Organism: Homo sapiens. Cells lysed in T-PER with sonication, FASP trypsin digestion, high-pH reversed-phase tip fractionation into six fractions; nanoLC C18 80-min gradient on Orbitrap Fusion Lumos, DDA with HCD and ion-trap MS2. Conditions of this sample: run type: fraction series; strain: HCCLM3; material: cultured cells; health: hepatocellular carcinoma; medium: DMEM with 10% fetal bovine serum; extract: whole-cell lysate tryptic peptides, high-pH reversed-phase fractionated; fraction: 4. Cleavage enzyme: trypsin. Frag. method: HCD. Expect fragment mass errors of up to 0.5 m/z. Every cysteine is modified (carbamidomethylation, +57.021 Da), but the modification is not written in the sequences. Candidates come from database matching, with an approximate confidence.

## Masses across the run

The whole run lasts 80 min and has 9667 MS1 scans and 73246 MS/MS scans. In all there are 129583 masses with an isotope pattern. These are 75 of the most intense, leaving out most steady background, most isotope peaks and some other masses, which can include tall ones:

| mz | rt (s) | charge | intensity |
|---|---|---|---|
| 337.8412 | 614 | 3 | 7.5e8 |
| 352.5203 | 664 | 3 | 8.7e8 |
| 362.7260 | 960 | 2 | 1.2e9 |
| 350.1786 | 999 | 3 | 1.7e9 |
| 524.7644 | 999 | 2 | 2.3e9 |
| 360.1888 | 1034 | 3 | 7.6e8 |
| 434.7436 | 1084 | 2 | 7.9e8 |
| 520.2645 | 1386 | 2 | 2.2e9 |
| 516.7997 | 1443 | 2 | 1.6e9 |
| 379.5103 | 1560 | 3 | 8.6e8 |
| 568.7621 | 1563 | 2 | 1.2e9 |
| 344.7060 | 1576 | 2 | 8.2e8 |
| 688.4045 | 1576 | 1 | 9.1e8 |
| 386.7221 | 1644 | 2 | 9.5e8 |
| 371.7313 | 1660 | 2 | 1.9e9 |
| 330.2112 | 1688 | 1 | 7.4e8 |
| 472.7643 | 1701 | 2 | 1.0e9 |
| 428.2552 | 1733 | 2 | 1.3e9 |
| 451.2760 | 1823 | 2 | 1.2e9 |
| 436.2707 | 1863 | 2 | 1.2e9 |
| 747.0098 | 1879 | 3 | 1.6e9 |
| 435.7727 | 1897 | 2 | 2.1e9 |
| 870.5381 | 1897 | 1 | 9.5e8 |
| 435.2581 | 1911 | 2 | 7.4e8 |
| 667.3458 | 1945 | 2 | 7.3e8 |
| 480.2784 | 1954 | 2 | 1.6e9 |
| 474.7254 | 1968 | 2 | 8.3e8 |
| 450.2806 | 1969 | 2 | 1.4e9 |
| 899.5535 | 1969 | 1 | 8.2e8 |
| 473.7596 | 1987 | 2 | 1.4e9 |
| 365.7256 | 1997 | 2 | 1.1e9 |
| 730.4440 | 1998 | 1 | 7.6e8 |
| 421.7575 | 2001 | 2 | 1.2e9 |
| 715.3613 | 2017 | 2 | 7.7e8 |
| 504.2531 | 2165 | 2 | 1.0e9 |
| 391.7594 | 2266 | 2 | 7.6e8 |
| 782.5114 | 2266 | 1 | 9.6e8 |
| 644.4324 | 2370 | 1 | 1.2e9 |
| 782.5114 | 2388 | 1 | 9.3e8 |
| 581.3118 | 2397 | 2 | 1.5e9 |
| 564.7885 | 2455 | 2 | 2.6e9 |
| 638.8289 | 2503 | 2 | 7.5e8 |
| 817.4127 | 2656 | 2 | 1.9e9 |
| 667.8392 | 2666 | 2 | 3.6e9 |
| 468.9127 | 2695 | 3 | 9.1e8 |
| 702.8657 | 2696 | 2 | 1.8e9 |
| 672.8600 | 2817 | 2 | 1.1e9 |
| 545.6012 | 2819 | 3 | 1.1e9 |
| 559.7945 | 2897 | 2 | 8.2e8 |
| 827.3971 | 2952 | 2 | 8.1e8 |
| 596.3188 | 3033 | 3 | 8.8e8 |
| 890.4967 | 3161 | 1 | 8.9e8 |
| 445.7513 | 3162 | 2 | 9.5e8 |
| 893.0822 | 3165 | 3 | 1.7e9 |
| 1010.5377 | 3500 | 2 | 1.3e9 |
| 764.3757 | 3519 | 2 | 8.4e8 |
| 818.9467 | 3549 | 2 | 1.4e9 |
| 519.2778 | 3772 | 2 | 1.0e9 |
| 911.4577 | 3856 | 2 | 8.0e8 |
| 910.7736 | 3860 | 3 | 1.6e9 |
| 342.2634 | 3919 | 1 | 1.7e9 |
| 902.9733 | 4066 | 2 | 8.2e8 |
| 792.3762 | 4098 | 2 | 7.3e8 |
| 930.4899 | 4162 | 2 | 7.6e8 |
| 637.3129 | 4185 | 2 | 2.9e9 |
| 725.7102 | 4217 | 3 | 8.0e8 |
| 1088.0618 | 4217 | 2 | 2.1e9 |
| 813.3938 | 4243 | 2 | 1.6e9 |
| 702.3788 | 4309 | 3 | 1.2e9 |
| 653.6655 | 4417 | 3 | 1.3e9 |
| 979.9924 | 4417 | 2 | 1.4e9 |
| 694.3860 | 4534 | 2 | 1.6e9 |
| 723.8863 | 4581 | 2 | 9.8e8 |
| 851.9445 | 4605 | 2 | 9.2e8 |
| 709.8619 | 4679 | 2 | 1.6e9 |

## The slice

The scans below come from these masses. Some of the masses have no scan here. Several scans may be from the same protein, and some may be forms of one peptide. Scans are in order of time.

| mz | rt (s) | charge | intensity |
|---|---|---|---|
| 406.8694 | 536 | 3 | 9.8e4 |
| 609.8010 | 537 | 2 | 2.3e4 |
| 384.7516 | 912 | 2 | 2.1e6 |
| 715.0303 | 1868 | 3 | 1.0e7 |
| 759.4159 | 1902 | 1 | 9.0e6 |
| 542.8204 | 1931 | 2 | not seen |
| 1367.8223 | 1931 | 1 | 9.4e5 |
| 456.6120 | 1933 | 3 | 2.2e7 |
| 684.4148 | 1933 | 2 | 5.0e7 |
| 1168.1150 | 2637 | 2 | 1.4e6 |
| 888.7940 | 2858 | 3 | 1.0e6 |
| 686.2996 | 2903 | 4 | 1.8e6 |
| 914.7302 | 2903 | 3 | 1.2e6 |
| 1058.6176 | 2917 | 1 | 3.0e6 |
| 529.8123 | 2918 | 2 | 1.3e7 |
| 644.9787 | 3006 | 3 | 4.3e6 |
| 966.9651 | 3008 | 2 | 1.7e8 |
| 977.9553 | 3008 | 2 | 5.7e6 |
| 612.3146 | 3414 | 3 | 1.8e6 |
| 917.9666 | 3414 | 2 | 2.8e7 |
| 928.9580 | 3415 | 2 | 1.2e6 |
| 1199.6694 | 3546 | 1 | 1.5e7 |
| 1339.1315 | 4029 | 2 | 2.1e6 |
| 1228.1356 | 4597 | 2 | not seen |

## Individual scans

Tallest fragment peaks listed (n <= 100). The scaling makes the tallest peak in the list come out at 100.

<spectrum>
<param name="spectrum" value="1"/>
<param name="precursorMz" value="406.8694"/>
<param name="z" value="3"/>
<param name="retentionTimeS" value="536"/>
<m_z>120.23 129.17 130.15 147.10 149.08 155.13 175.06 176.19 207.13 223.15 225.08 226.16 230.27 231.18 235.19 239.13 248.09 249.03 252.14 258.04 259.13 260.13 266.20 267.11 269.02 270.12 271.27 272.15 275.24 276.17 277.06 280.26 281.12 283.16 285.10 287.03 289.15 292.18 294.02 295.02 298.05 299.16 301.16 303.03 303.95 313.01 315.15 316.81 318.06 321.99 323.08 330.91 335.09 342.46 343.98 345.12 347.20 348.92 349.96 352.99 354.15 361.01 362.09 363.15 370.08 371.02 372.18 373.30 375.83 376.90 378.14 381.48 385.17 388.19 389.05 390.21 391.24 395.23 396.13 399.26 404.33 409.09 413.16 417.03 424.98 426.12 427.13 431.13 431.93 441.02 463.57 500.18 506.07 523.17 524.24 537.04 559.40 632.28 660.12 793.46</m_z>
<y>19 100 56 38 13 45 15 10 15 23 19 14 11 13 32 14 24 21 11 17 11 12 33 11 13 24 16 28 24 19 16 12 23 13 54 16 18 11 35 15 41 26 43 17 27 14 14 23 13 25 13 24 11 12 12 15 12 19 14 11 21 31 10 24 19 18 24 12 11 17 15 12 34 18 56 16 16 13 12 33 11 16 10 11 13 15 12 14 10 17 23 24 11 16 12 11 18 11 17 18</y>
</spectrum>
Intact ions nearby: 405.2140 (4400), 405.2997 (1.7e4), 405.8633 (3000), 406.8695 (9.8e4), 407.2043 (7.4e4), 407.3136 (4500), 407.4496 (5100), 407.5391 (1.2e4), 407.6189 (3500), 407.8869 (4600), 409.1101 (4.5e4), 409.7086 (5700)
Peptide: HCKPHHQFK, very high
Fragment assignments:
- 129.17: y_1-H2O
- 298.05: b_2
- 147.10: y_1
- 294.02: y_2
- 399.26: b_6²⁺
- 330.91: b_5²⁺
- 348.92: y_5²⁺
- 559.40: y_4
- 793.46: y_6
- 660.12: b_5
- 523.17: b_4
- 426.12: b_3
- 280.26: y_4²⁺

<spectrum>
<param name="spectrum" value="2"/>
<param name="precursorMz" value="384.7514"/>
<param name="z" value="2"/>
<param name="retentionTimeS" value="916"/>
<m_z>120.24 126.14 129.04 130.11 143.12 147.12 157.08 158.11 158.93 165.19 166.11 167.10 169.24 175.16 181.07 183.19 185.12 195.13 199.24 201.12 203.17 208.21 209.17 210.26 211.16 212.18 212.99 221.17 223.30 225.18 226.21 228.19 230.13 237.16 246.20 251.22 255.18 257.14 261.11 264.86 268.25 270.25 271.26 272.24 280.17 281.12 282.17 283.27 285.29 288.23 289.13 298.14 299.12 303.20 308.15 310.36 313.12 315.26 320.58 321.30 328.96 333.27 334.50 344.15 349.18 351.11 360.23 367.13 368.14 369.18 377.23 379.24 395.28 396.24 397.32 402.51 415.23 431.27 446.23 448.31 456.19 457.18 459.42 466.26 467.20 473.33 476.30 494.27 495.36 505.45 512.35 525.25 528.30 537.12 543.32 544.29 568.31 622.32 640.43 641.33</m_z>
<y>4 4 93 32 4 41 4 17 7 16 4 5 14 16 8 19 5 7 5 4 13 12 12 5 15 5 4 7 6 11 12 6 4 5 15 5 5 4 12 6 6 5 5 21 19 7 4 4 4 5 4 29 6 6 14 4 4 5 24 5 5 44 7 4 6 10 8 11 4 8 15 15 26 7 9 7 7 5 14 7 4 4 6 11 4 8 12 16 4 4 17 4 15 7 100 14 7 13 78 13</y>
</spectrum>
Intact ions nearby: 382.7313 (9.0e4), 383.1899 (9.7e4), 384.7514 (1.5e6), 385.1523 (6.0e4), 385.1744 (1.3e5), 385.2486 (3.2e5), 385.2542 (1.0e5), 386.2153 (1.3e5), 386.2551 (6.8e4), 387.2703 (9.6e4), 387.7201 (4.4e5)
Peptide: KPPISVK, very high
Fragment assignments:
- 543.32: y_5
- 129.04: y_1-H2O
- 640.43: y_6
- 333.27: y_3
- 147.12: y_1
- 272.24: y_5²⁺
- 246.20: y_2
- 544.29: y_5 13C
- 446.23: y_4
- 641.33: y_6 13C
- 622.32: b_6
- 226.21: b_2
- 209.17: b_2-NH3
- 208.21: b_2-H2O
- 228.19: y_2-H2O
- 315.26: y_3-H2O

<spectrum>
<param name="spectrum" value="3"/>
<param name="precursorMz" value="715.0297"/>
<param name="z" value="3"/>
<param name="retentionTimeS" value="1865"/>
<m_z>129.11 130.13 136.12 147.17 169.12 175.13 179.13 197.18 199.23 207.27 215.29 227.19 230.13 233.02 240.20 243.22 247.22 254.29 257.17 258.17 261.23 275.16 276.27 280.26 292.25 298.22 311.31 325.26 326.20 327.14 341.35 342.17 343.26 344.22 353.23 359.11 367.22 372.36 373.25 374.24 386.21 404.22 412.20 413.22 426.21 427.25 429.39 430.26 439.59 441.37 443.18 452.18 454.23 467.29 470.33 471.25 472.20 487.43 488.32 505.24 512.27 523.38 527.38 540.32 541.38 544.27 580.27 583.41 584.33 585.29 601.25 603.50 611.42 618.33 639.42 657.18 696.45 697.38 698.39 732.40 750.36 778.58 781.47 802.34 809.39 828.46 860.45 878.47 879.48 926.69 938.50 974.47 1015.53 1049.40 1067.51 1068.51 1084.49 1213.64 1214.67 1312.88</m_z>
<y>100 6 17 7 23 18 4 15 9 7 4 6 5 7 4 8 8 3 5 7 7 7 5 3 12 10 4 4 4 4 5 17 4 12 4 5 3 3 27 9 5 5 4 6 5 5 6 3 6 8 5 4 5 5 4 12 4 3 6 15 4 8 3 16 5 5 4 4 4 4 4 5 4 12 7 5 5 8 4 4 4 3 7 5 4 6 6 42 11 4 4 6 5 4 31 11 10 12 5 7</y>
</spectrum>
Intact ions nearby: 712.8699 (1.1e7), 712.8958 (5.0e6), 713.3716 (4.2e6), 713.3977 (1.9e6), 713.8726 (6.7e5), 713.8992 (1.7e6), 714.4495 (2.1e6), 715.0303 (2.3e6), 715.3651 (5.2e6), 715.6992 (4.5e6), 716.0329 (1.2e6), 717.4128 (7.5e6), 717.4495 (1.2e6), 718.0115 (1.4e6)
Peptide: KEEEQQQHEAGVAPQPPLK, low
Fragment assignments:
- 129.11: y_1-H2O
- 878.47: y_16²⁺
- 781.47: b_14²⁺
- 258.17: b_2
- 147.17: y_1
- 230.13: a_2

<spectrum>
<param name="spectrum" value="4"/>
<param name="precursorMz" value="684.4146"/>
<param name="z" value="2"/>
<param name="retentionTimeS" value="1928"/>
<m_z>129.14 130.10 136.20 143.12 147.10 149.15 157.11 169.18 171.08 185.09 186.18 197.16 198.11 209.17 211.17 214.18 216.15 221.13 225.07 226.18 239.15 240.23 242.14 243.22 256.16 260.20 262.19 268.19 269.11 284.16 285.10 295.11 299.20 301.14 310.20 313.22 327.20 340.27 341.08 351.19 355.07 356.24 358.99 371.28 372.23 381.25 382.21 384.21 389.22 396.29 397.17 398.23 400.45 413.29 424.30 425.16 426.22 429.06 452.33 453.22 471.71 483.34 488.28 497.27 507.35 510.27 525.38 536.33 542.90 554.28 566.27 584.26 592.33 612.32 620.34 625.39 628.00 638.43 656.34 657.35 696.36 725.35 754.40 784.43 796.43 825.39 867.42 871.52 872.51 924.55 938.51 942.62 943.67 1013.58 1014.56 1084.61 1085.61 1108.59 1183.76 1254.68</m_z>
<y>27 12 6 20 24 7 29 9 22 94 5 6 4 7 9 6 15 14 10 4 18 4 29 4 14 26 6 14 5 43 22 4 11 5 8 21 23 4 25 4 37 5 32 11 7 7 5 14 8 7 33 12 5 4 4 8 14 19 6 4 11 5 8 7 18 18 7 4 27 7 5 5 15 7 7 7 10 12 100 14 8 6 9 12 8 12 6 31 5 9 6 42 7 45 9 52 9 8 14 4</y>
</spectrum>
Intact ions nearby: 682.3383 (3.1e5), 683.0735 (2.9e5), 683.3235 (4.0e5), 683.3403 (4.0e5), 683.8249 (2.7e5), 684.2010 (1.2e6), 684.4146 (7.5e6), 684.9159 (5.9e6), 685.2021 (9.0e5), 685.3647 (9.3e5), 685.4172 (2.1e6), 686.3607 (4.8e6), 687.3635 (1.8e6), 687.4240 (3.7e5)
Peptide: IAVAAASKPAVEIK, very high
Fragment assignments:
- 656.34: y_6
- 185.09: b_2
- 1084.61: y_11
- 1013.58: y_10
- 284.16: b_3
- 942.62: y_9
- 355.07: b_4
- 871.52: y_8
- 242.14: y_2-H2O
- 157.11: a_2
- 542.90: y_11²⁺
- 129.14: y_1-H2O
- 260.20: y_2
- 147.10: y_1
- 327.20: a_4
- 507.35: y_10²⁺
- 592.33: y_12²⁺
- 426.22: b_5
- 256.16: a_3
- 1183.76: y_12
- 657.35: y_6 13C
- 784.43: y_7
- 638.43: y_6-H2O
- 371.28: y_3-H2O
- 471.71: y_9²⁺
- 628.00: y_13²⁺
- 1014.56: y_10 13C
- 1085.61: y_11 13C
- 924.55: y_9-H2O
- 389.22: y_3
- 488.28: y_4
- 1108.59: b_12
- 943.67: y_9 13C
- 497.27: b_6
- 566.27: b_7-H2O
- 584.26: b_7
- 356.24: b_4 13C
- 872.51: y_8 13C
- 1254.68: y_13

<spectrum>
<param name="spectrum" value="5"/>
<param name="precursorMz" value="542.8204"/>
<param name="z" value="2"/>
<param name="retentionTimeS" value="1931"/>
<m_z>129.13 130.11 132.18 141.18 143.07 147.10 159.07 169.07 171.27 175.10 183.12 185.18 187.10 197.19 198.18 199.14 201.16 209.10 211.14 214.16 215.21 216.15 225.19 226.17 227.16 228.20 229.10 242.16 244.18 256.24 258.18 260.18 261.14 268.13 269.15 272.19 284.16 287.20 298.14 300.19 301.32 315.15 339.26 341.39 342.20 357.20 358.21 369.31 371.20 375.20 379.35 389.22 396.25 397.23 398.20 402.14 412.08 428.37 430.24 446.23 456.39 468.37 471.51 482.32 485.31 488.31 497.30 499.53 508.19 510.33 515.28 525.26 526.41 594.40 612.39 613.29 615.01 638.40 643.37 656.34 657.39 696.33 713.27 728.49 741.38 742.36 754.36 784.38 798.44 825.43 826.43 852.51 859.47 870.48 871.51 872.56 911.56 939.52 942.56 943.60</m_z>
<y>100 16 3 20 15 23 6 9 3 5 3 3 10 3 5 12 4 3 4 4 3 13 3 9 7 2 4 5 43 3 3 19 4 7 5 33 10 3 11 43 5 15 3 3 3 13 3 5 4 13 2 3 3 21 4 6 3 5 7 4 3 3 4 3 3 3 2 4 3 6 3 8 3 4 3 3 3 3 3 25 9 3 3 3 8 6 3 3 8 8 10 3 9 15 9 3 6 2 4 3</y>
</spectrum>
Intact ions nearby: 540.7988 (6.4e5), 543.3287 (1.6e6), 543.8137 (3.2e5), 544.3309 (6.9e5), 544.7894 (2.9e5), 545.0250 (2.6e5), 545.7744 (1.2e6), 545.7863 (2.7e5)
Relative to scan 4, this peptide measures about 283.19 Da lighter. The peaks in common include scan 4's y_1, y_2, y_3, y_4, y_6, y_7, y_8 and y_9. Moved by the same mass: that scan's b_5 to 143.07 (b_2 here), b_6 to 214.16 (b_3 here), b_12 to 825.43 (b_9 here).
Peptide: AAASKPAVEIK, very high
Fragment assignments:
- 129.13: y_1-H2O
- 656.34: y_6
- 147.10: y_1
- 260.18: y_2
- 143.07: b_2
- 657.39: y_6 13C
- 871.51: y_8
- 825.43: b_9
- 242.16: y_2-H2O
- 371.20: y_3-H2O
- 214.16: b_3
- 942.56: y_9
- 784.38: y_7
- 872.56: y_8 13C
- 488.31: y_4
- 638.40: y_6-H2O
- 696.33: b_8
- 943.60: y_9 13C
- 389.22: y_3

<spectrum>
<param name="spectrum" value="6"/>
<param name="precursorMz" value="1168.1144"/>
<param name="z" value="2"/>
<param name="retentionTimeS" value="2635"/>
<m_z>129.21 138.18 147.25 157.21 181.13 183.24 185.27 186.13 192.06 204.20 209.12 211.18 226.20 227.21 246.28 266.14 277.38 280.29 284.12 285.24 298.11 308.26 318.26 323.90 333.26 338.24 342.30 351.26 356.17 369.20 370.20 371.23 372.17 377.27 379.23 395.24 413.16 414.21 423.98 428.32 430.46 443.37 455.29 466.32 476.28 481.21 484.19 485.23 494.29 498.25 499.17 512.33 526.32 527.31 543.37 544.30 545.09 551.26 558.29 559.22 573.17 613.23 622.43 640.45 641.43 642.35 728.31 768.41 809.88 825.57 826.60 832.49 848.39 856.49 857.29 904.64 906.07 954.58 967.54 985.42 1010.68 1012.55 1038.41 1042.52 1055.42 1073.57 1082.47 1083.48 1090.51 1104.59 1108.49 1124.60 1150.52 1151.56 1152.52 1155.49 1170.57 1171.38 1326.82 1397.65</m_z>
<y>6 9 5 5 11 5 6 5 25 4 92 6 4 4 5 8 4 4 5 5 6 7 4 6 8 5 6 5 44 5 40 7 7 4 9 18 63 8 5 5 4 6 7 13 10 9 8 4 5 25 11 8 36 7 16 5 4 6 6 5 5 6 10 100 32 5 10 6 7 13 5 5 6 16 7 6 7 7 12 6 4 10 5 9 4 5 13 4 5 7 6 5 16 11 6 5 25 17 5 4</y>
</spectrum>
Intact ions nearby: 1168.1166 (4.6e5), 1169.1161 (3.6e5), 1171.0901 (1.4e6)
Relative to scan 2, this peptide measures about 1566.73 Da heavier. Recurring here: scan 2's y_1, y_2, y_3, y_5 and y_6.
Peptide: AHFGLPSVEAEDKEGKPPISVK, very high
Fragment assignments:
- 640.45: y_6
- 209.12: b_2
- 413.16: b_4
- 356.17: b_3
- 526.32: b_5
- 641.43: y_6 13C
- 498.25: a_5
- 192.06: b_2-NH3
- 395.24: b_4-H2O
- 543.37: y_5
- 825.57: y_8
- 181.13: a_2
- 622.43: y_6-H2O
- 333.26: y_3
- 414.21: b_4 13C
- 527.31: b_5 13C
- 954.58: y_9
- 129.21: y_1-H2O
- 768.41: y_7
- 826.60: y_8 13C
- 1326.82: y_12
- 147.25: y_1
- 428.32: y_4-H2O
- 338.24: b_3-H2O
- 544.30: y_5 13C
- 246.28: y_2

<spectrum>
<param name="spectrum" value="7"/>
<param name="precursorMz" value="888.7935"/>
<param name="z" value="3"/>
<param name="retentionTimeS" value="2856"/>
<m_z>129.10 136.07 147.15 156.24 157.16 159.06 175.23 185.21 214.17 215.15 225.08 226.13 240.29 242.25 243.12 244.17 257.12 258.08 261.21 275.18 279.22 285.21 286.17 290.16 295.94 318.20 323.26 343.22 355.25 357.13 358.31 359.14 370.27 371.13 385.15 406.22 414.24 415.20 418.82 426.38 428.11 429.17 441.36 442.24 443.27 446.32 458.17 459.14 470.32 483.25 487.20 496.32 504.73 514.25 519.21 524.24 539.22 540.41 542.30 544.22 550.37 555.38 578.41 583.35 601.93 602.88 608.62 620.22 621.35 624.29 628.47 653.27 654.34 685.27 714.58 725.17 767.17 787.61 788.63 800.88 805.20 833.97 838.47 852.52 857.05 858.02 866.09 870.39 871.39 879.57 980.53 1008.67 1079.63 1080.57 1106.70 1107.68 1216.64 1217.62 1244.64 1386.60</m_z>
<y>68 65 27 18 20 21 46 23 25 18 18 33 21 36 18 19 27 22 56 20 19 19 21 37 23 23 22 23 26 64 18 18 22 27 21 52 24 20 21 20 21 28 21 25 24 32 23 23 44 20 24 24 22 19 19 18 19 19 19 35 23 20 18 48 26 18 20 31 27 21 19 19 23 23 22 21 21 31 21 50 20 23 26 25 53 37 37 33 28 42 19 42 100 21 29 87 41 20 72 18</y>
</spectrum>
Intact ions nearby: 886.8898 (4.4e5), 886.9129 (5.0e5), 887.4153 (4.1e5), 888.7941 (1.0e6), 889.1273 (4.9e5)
Peptide: GQLQRPTGVAVHPSGDIIIADYDNK, very high
Fragment assignments:
- 1107.68: b_11
- 1244.64: b_12
- 129.10: y_1-H2O
- 136.07: imm(Y)
- 261.21: y_2
- 800.88: b_16²⁺
- 583.35: b_5
- 1008.67: b_10
- 147.15: y_1
- 838.47: y_7 or b_8
- 654.34: y_5
- 555.38: a_5
- 539.22: y_4
- 244.17: y_2-NH3

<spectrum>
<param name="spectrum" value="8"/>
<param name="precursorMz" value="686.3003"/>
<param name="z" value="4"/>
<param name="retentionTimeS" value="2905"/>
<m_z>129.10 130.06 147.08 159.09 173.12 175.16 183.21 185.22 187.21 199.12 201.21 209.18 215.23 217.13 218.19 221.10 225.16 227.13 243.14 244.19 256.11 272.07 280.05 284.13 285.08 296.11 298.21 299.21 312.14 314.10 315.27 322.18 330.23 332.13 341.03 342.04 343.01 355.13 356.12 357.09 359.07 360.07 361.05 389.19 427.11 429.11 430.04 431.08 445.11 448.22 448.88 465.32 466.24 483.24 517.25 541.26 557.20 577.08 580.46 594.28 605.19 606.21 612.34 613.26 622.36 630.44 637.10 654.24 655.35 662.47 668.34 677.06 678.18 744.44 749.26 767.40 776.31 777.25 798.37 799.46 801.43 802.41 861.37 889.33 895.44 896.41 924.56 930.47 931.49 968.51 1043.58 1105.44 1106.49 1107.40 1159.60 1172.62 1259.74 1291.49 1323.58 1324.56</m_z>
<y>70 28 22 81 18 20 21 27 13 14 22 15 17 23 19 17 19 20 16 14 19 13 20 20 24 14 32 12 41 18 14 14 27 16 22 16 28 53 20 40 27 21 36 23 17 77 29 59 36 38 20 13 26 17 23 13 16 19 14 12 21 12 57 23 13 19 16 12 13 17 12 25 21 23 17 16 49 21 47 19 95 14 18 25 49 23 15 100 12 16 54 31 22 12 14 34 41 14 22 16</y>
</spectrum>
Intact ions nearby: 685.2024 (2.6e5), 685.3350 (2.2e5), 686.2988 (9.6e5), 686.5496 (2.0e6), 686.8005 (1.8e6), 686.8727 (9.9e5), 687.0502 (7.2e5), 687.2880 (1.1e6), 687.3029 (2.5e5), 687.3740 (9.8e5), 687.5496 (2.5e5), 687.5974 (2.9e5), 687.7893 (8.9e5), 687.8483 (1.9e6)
Peptide: CFHCGGGLTDWKPSEDPWEQHAK, very high
Fragment assignments:
- 159.09: imm(W)
- 129.10: y_1-H2O
- 612.34: y_5
- 355.13: y_3
- 895.44: y_7
- 776.31: b_7
- 798.37: y_6
- 448.22: y_7²⁺
- 445.11: b_3 or b_8²⁺
- 1105.44: b_10
- 466.24: y_4-NH3
- 889.33: b_8
- 896.41: y_7 13C
- 613.26: y_5 13C
- 1106.49: b_10 13C
- 147.08: y_1
- 1323.58: y_11
- 777.25: b_7 13C
- 605.19: b_4
- 799.46: y_6 13C
- 218.19: y_2
- 861.37: a_8 or y_22³⁺
- 662.47: y_11²⁺
- 427.11: b_3-H2O
- 483.24: y_4
- 1324.56: y_11 13C
- 924.56: b_16²⁺
- 1291.49: b_11
- 594.28: y_5-H2O

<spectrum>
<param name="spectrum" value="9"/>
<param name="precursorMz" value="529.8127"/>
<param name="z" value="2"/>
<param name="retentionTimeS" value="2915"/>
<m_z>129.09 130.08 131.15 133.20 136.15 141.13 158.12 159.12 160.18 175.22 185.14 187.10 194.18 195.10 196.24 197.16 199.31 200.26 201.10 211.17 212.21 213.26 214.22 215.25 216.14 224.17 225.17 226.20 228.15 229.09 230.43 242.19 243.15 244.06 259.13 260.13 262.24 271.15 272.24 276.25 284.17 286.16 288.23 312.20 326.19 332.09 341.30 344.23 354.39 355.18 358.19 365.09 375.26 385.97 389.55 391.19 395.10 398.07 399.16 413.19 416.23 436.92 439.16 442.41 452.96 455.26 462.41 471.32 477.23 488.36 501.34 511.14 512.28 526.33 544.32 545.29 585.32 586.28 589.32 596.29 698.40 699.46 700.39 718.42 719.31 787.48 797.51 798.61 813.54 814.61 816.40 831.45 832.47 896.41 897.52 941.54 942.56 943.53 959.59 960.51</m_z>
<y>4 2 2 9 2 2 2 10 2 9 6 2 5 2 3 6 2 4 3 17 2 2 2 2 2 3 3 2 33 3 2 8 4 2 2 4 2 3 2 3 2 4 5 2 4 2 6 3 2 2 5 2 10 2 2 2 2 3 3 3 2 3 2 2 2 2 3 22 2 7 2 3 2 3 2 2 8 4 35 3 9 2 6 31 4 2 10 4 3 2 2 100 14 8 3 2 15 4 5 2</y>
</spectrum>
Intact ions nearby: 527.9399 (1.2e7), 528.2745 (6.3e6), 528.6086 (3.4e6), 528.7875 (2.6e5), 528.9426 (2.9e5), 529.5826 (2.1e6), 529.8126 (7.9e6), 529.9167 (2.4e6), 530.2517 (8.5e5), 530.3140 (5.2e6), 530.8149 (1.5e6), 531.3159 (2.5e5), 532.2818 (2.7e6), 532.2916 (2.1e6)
Peptide: VQLETLSIR, very high
Fragment assignments:
- 831.45: y_7
- 589.32: y_5
- 228.15: b_2
- 718.42: y_6
- 471.32: y_4-NH3 or y_8-H2O²⁺
- 211.17: b_2-NH3
- 942.56: y_8-NH3
- 832.47: y_7 13C
- 375.26: y_3
- 175.22: y_1
- 488.36: y_4
- 700.39: y_6-H2O
- 341.30: b_3
- 959.59: y_8
- 288.23: y_2
- 358.19: y_3-NH3
- 943.53: y_8-NH3 13C
- 719.31: y_6 13C
- 271.15: y_2-NH3
- 813.54: y_7-H2O
- 960.51: y_8 13C
- 158.12: y_1-NH3

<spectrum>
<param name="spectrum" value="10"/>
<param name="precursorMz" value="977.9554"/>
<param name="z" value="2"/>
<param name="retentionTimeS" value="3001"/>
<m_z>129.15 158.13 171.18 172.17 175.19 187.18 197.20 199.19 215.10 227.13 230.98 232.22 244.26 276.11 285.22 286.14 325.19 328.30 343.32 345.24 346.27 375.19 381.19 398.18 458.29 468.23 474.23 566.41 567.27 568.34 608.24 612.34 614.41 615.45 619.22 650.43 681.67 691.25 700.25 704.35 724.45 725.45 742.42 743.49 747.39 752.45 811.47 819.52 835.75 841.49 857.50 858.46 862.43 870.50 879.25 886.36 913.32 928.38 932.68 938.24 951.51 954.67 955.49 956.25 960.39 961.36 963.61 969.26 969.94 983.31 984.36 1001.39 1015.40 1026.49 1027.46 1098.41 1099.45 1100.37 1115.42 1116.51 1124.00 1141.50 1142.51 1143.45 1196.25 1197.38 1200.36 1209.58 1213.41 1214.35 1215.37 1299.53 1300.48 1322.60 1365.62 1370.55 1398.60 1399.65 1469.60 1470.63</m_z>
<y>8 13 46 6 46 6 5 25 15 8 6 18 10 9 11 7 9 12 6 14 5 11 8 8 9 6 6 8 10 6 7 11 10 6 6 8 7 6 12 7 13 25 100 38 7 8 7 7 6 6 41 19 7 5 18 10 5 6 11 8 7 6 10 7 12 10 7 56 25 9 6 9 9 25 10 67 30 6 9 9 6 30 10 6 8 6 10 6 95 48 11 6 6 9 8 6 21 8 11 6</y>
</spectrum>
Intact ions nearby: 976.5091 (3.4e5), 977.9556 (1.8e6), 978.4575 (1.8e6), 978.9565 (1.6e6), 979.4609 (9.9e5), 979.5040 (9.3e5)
Peptide: VVSGMVNCNDDQGVLLGR with a sodium ion in place of a proton (+21.982 Da) (unlocalised), high
Fragment assignments:
- 742.42: y_7
- 1213.41: b_11
- 1098.41: b_10
- 969.26: p-H2O²⁺
- 1214.35: b_11 13C
- 171.18: a_2
- 175.19: y_1
- 857.50: y_8
- 743.49: y_7 13C
- 1099.45: b_10 13C
- 199.19: b_2
- 725.45: y_7-NH3
- 1398.60: b_13
- 858.46: y_8 13C
- 879.25: y_16²⁺
- 232.22: y_2
- 215.10: y_2-NH3
- 345.24: y_3
- 158.13: y_1-NH3
- 724.45: y_7-H2O
- 328.30: y_3-NH3
- 1469.60: a_14
- 614.41: y_6
- 458.29: y_4
- 325.19: b_4-H2O
- 1365.62: y_12-NH3
- 1399.65: b_13 13C
- 286.14: b_3
- 819.52: a_8
- 474.23: b_5
- 343.32: b_4
- 1370.55: a_13

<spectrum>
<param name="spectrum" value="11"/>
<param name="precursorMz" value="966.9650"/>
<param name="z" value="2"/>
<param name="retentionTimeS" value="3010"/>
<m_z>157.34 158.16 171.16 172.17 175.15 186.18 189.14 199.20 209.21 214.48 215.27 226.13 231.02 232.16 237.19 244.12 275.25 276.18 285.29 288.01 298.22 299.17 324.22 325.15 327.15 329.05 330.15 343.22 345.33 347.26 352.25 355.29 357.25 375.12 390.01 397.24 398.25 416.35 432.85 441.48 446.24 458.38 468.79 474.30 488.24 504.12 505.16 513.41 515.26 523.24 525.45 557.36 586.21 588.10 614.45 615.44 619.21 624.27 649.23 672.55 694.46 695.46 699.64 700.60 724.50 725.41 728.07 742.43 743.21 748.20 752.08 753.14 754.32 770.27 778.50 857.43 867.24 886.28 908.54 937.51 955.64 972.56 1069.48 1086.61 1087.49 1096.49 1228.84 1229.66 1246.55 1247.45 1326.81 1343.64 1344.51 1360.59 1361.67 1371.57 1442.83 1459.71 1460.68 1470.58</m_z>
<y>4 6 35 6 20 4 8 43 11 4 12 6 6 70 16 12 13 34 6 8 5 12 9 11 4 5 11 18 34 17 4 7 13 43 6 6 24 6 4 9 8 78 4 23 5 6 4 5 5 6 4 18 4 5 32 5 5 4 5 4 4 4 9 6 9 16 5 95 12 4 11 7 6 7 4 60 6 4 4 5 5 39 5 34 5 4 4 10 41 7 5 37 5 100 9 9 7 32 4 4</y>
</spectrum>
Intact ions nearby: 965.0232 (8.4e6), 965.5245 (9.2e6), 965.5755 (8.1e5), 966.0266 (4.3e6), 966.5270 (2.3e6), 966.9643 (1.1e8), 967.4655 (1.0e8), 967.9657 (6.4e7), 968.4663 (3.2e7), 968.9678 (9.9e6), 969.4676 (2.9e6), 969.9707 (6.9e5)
Compared with scan 10, this peptide measures about 21.98 Da lighter. Recurring here: scan 10's b_5, y_1, y_2, y_3, y_4, y_6, y_7 and y_8.
Peptide: VVSGMVNCNDDQGVLLGR, very high
Fragment assignments:
- 1360.59: y_12
- 742.43: y_7
- 458.38: y_4
- 232.16: y_2
- 857.43: y_8
- 199.20: b_2
- 1246.55: y_11
- 972.56: y_9
- 1343.64: y_12-NH3
- 171.16: a_2
- 345.33: y_3
- 1086.61: y_10
- 614.45: y_6
- 1459.71: y_13
- 474.30: b_5
- 175.15: y_1
- 557.36: y_5
- 343.22: b_4
- 725.41: y_7-NH3
- 325.15: b_4-H2O
- 1229.66: y_11-NH3
- 724.50: y_7-H2O
- 1361.67: y_12 13C
- 446.24: a_5
- 1247.45: y_11 13C
- 158.16: y_1-NH3
- 1069.48: y_10-NH3
- 1344.51: y_12-NH3 13C
- 1087.49: y_10 13C
- 615.44: y_6 13C
- 1460.68: y_13 13C
- 327.15: y_3-H2O

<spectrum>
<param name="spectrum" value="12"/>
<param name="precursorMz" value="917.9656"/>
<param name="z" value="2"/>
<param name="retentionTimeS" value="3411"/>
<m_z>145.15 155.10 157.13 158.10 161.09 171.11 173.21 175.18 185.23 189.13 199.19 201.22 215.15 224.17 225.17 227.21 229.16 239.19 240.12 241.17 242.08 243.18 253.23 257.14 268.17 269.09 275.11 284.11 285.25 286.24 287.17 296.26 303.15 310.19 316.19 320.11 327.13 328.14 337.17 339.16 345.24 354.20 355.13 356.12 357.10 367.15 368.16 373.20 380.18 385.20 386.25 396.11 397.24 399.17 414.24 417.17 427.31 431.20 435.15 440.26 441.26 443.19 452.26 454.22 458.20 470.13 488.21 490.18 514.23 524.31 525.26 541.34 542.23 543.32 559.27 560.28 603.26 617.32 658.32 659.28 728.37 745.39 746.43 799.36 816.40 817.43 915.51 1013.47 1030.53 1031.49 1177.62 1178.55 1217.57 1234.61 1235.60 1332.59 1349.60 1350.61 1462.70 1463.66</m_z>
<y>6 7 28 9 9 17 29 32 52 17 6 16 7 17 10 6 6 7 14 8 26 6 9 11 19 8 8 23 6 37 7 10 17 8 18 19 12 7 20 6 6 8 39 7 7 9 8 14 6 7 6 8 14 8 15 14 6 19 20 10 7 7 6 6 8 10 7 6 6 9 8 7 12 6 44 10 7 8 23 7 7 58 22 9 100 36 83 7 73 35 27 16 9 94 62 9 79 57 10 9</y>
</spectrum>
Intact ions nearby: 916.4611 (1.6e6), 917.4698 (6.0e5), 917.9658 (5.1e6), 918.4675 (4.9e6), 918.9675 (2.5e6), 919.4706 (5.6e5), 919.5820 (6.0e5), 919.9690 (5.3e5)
Peptide: IATSLDGFDVASVQQQR, very high
Fragment assignments:
- 816.40: y_7
- 1234.61: y_11
- 915.51: y_8
- 1349.60: y_12
- 1030.53: y_9
- 1235.60: y_11 13C
- 745.39: y_6
- 1350.61: y_12 13C
- 185.23: b_2
- 559.27: y_4
- 355.13: b_4-H2O
- 286.24: b_3
- 817.43: y_7 13C
- 1031.49: y_9 13C
- 175.18: y_1
- 157.13: a_2 or y_1-H2O
- 1177.62: y_10
- 658.32: y_5 or b_7
- 746.43: y_6 13C
- 268.17: b_3-H2O
- 431.20: y_3
- 303.15: y_2
- 1178.55: y_10 13C
- 414.24: y_3-NH3
- 373.20: b_4
- 542.23: y_4-NH3
- 560.28: y_4 13C
- 1462.70: y_13
- 1463.66: y_13 13C
- 799.36: y_7-NH3
- 1332.59: y_12-NH3
- 1217.57: y_11-NH3
- 458.20: a_5 or y_8²⁺
- 356.12: b_4-H2O 13C
- 1013.47: y_9-NH3
- 541.34: y_4-H2O
- 728.37: y_6-NH3
- 345.24: a_4

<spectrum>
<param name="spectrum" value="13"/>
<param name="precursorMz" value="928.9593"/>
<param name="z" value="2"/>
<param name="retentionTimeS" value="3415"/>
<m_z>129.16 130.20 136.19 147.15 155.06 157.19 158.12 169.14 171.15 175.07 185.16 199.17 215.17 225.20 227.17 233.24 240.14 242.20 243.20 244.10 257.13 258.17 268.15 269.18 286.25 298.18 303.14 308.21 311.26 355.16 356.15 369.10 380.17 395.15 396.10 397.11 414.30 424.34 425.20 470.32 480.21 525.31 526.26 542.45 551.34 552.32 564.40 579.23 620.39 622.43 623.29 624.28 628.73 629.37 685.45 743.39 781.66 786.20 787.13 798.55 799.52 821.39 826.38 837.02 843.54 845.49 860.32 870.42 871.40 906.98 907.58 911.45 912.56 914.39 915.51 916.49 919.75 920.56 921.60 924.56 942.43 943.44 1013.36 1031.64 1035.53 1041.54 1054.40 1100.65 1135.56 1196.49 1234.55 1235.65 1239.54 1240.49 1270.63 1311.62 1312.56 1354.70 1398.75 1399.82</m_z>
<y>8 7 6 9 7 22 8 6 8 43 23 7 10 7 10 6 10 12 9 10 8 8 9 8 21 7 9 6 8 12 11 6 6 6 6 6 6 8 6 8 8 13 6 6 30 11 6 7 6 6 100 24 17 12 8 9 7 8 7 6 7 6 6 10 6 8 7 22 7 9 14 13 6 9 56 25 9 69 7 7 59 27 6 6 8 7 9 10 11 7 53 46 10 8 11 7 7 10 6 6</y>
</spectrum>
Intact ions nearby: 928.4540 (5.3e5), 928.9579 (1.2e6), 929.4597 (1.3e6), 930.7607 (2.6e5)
Peptide: IATSLDGFDVASVQQQR with a sodium ion in place of a proton (+21.982 Da) (unlocalised), low
Fragment assignments:
- 623.29: b_6
- 942.43: b_9
- 915.51: y_8
- 1234.55: y_11
- 1235.65: y_11 13C
- 175.07: y_1
- 943.44: b_9 13C
- 916.49: y_8 13C
- 624.28: b_6 13C
- 185.16: b_2
- 157.19: a_2
- 286.25: b_3
- 355.16: b_4-H2O
- 1270.63: a_13
- 837.02: y_15²⁺
- 1354.70: y_12-NH3
- 303.14: y_2
- 914.39: a_9
- 268.15: b_3-H2O
- 1041.54: b_10
- 924.56: b_9-H2O
- 1398.75: a_14
- 414.30: y_3-NH3

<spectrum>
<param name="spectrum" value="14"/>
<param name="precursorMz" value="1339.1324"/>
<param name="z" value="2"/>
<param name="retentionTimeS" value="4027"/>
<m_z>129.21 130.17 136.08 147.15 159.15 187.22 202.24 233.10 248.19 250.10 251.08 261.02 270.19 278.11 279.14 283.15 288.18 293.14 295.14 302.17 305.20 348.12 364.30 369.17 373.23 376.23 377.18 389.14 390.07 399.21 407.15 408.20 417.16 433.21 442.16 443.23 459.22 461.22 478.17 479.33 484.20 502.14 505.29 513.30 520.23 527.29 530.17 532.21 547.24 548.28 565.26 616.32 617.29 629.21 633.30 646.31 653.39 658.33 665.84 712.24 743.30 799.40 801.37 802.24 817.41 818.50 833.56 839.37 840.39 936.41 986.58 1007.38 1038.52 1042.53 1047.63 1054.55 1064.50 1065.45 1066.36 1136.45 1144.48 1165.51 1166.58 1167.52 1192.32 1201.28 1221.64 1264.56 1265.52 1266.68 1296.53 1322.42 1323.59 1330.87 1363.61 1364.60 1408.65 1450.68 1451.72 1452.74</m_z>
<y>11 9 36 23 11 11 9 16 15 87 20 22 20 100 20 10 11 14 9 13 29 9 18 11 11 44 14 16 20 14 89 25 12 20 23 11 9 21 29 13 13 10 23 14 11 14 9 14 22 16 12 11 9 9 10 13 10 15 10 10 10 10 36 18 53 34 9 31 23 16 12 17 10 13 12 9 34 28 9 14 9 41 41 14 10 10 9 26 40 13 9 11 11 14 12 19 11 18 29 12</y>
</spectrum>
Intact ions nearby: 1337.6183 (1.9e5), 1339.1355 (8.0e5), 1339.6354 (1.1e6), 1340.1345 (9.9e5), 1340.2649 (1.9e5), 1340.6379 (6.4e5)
Peptide: NYEASVDSLTFSVVTGPAPSQEAGTK + a sodium ion in place of a proton (+21.982 Da) (site open), high
Fragment assignments:
- 278.11: b_2
- 407.15: b_3
- 250.10: a_2
- 376.23: y_4
- 1165.51: y_12
- 136.08: imm(Y)
- 1064.50: y_11
- 839.37: y_8
- 478.17: b_4
- 305.20: y_3
- 1065.45: y_11 13C
- 1264.56: y_13
- 408.20: b_3 13C
- 147.15: y_1
- 547.24: b_5-H2O
- 261.02: b_2-NH3
- 461.22: b_4-NH3
- 390.07: b_3-NH3
- 1450.68: y_15
- 1007.38: y_10
- 389.14: b_3-H2O
- 248.19: y_2
- 377.18: y_4 13C
- 527.29: y_5
- 646.31: b_6-H2O
- 565.26: b_5
- 1363.61: y_14
- 288.18: y_3-NH3
- 799.40: y_16²⁺
- 1296.53: b_12-H2O

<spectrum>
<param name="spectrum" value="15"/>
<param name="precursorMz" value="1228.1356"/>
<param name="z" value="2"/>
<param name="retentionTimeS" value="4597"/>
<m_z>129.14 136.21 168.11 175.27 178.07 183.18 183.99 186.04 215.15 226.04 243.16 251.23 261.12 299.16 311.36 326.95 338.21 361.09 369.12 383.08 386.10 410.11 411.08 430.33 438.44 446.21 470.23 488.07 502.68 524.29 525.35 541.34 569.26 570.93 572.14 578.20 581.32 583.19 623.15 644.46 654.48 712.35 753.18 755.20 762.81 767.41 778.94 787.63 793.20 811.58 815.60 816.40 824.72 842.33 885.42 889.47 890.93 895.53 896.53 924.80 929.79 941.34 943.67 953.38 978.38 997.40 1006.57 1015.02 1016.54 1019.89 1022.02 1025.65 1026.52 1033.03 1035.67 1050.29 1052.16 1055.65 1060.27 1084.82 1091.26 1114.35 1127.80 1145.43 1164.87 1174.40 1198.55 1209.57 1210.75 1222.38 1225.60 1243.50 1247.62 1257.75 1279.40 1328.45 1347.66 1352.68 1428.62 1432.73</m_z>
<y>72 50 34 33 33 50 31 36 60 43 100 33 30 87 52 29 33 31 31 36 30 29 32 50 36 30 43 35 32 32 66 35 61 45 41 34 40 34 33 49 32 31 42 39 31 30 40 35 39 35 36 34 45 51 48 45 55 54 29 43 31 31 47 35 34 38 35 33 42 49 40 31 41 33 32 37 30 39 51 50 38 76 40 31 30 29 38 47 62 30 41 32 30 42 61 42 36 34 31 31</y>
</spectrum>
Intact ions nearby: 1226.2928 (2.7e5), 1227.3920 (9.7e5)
Peptide: ELLLGQLFLTEQEVSGEHLDGK, high
Fragment assignments:
- 243.16: b_2
- 569.26: y_5
- 215.15: a_2
- 842.33: y_8
- 1257.75: b_11
- 755.20: y_7
- 1198.55: y_11
- 186.04: y_2-H2O
- 338.21: b_3-H2O
- 654.48: b_6
- 1428.62: y_13
- 941.34: y_9
- 767.41: b_7

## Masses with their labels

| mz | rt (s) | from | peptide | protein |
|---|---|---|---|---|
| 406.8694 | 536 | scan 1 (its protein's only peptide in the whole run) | HCKPHHQFK | CLK4 (rests on one peptide) |
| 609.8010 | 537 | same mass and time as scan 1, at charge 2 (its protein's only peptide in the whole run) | HCKPHHQFK | CLK4 (rests on one peptide) |
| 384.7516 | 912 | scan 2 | KPPISVK | AP1M1 |
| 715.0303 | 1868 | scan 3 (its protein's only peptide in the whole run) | KEEEQQQHEAGVAPQPPLK (uncertain) | KDM6B, if the peptide is right (rests on one peptide) |
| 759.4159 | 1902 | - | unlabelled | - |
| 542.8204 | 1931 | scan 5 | AAASKPAVEIK | CRABP2 |
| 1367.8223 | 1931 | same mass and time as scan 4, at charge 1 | IAVAAASKPAVEIK | CRABP2 |
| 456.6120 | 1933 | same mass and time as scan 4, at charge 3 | IAVAAASKPAVEIK | CRABP2 |
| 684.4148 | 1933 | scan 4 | IAVAAASKPAVEIK | CRABP2 |
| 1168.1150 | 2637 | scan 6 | AHFGLPSVEAEDKEGKPPISVK | AP1M1 |
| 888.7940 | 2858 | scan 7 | GQLQRPTGVAVHPSGDIIIADYDNK | TRIM2 |
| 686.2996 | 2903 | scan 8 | CFHCGGGLTDWKPSEDPWEQHAK | XIAP |
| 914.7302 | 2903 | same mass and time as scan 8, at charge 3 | CFHCGGGLTDWKPSEDPWEQHAK | XIAP |
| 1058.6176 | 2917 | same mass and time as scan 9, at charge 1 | VQLETLSIR | SNRPD1 |
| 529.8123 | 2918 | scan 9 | VQLETLSIR | SNRPD1 |
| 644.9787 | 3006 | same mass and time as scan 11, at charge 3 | VVSGMVNCNDDQGVLLGR | TGM2 |
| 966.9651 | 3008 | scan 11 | VVSGMVNCNDDQGVLLGR | TGM2 |
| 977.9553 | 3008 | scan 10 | VVSGMVNCNDDQGVLLGR and a sodium ion in place of a proton (+21.982 Da), position not fixed by the fragments | TGM2 |
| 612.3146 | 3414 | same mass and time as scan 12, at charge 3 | IATSLDGFDVASVQQQR | PLIN3 |
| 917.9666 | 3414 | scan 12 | IATSLDGFDVASVQQQR | PLIN3 |
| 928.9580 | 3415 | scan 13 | IATSLDGFDVASVQQQR, carrying a sodium ion in place of a proton (+21.982 Da) at an undetermined site (only a guess) | PLIN3, if the peptide is right |
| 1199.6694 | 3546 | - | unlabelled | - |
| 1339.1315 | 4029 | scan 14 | NYEASVDSLTFSVVTGPAPSQEAGTK, carrying a sodium ion in place of a proton (+21.982 Da) at an undetermined site | TGM2 |
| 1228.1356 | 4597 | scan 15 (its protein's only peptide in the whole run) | ELLLGQLFLTEQEVSGEHLDGK | CDK5RAP2 (rests on one peptide) |

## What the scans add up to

- Scans 2 and 6: 2 peptides of AP-1 complex subunit mu-1 (AP1M1, Q9BXS5). These scans cover residues 358-379 of its 423 residues.
- Scans 4 and 5: 2 peptides of Cellular retinoic acid-binding protein 2 (CRABP2, P29373). These scans cover residues 32-45 of its 138 residues.
- Scans 10, 11 and 14: 2 peptides of Protein-glutamine gamma-glutamyltransferase 2 (TGM2, P21980). These scans cover residues 49-74 and 223-240 of its 687 residues.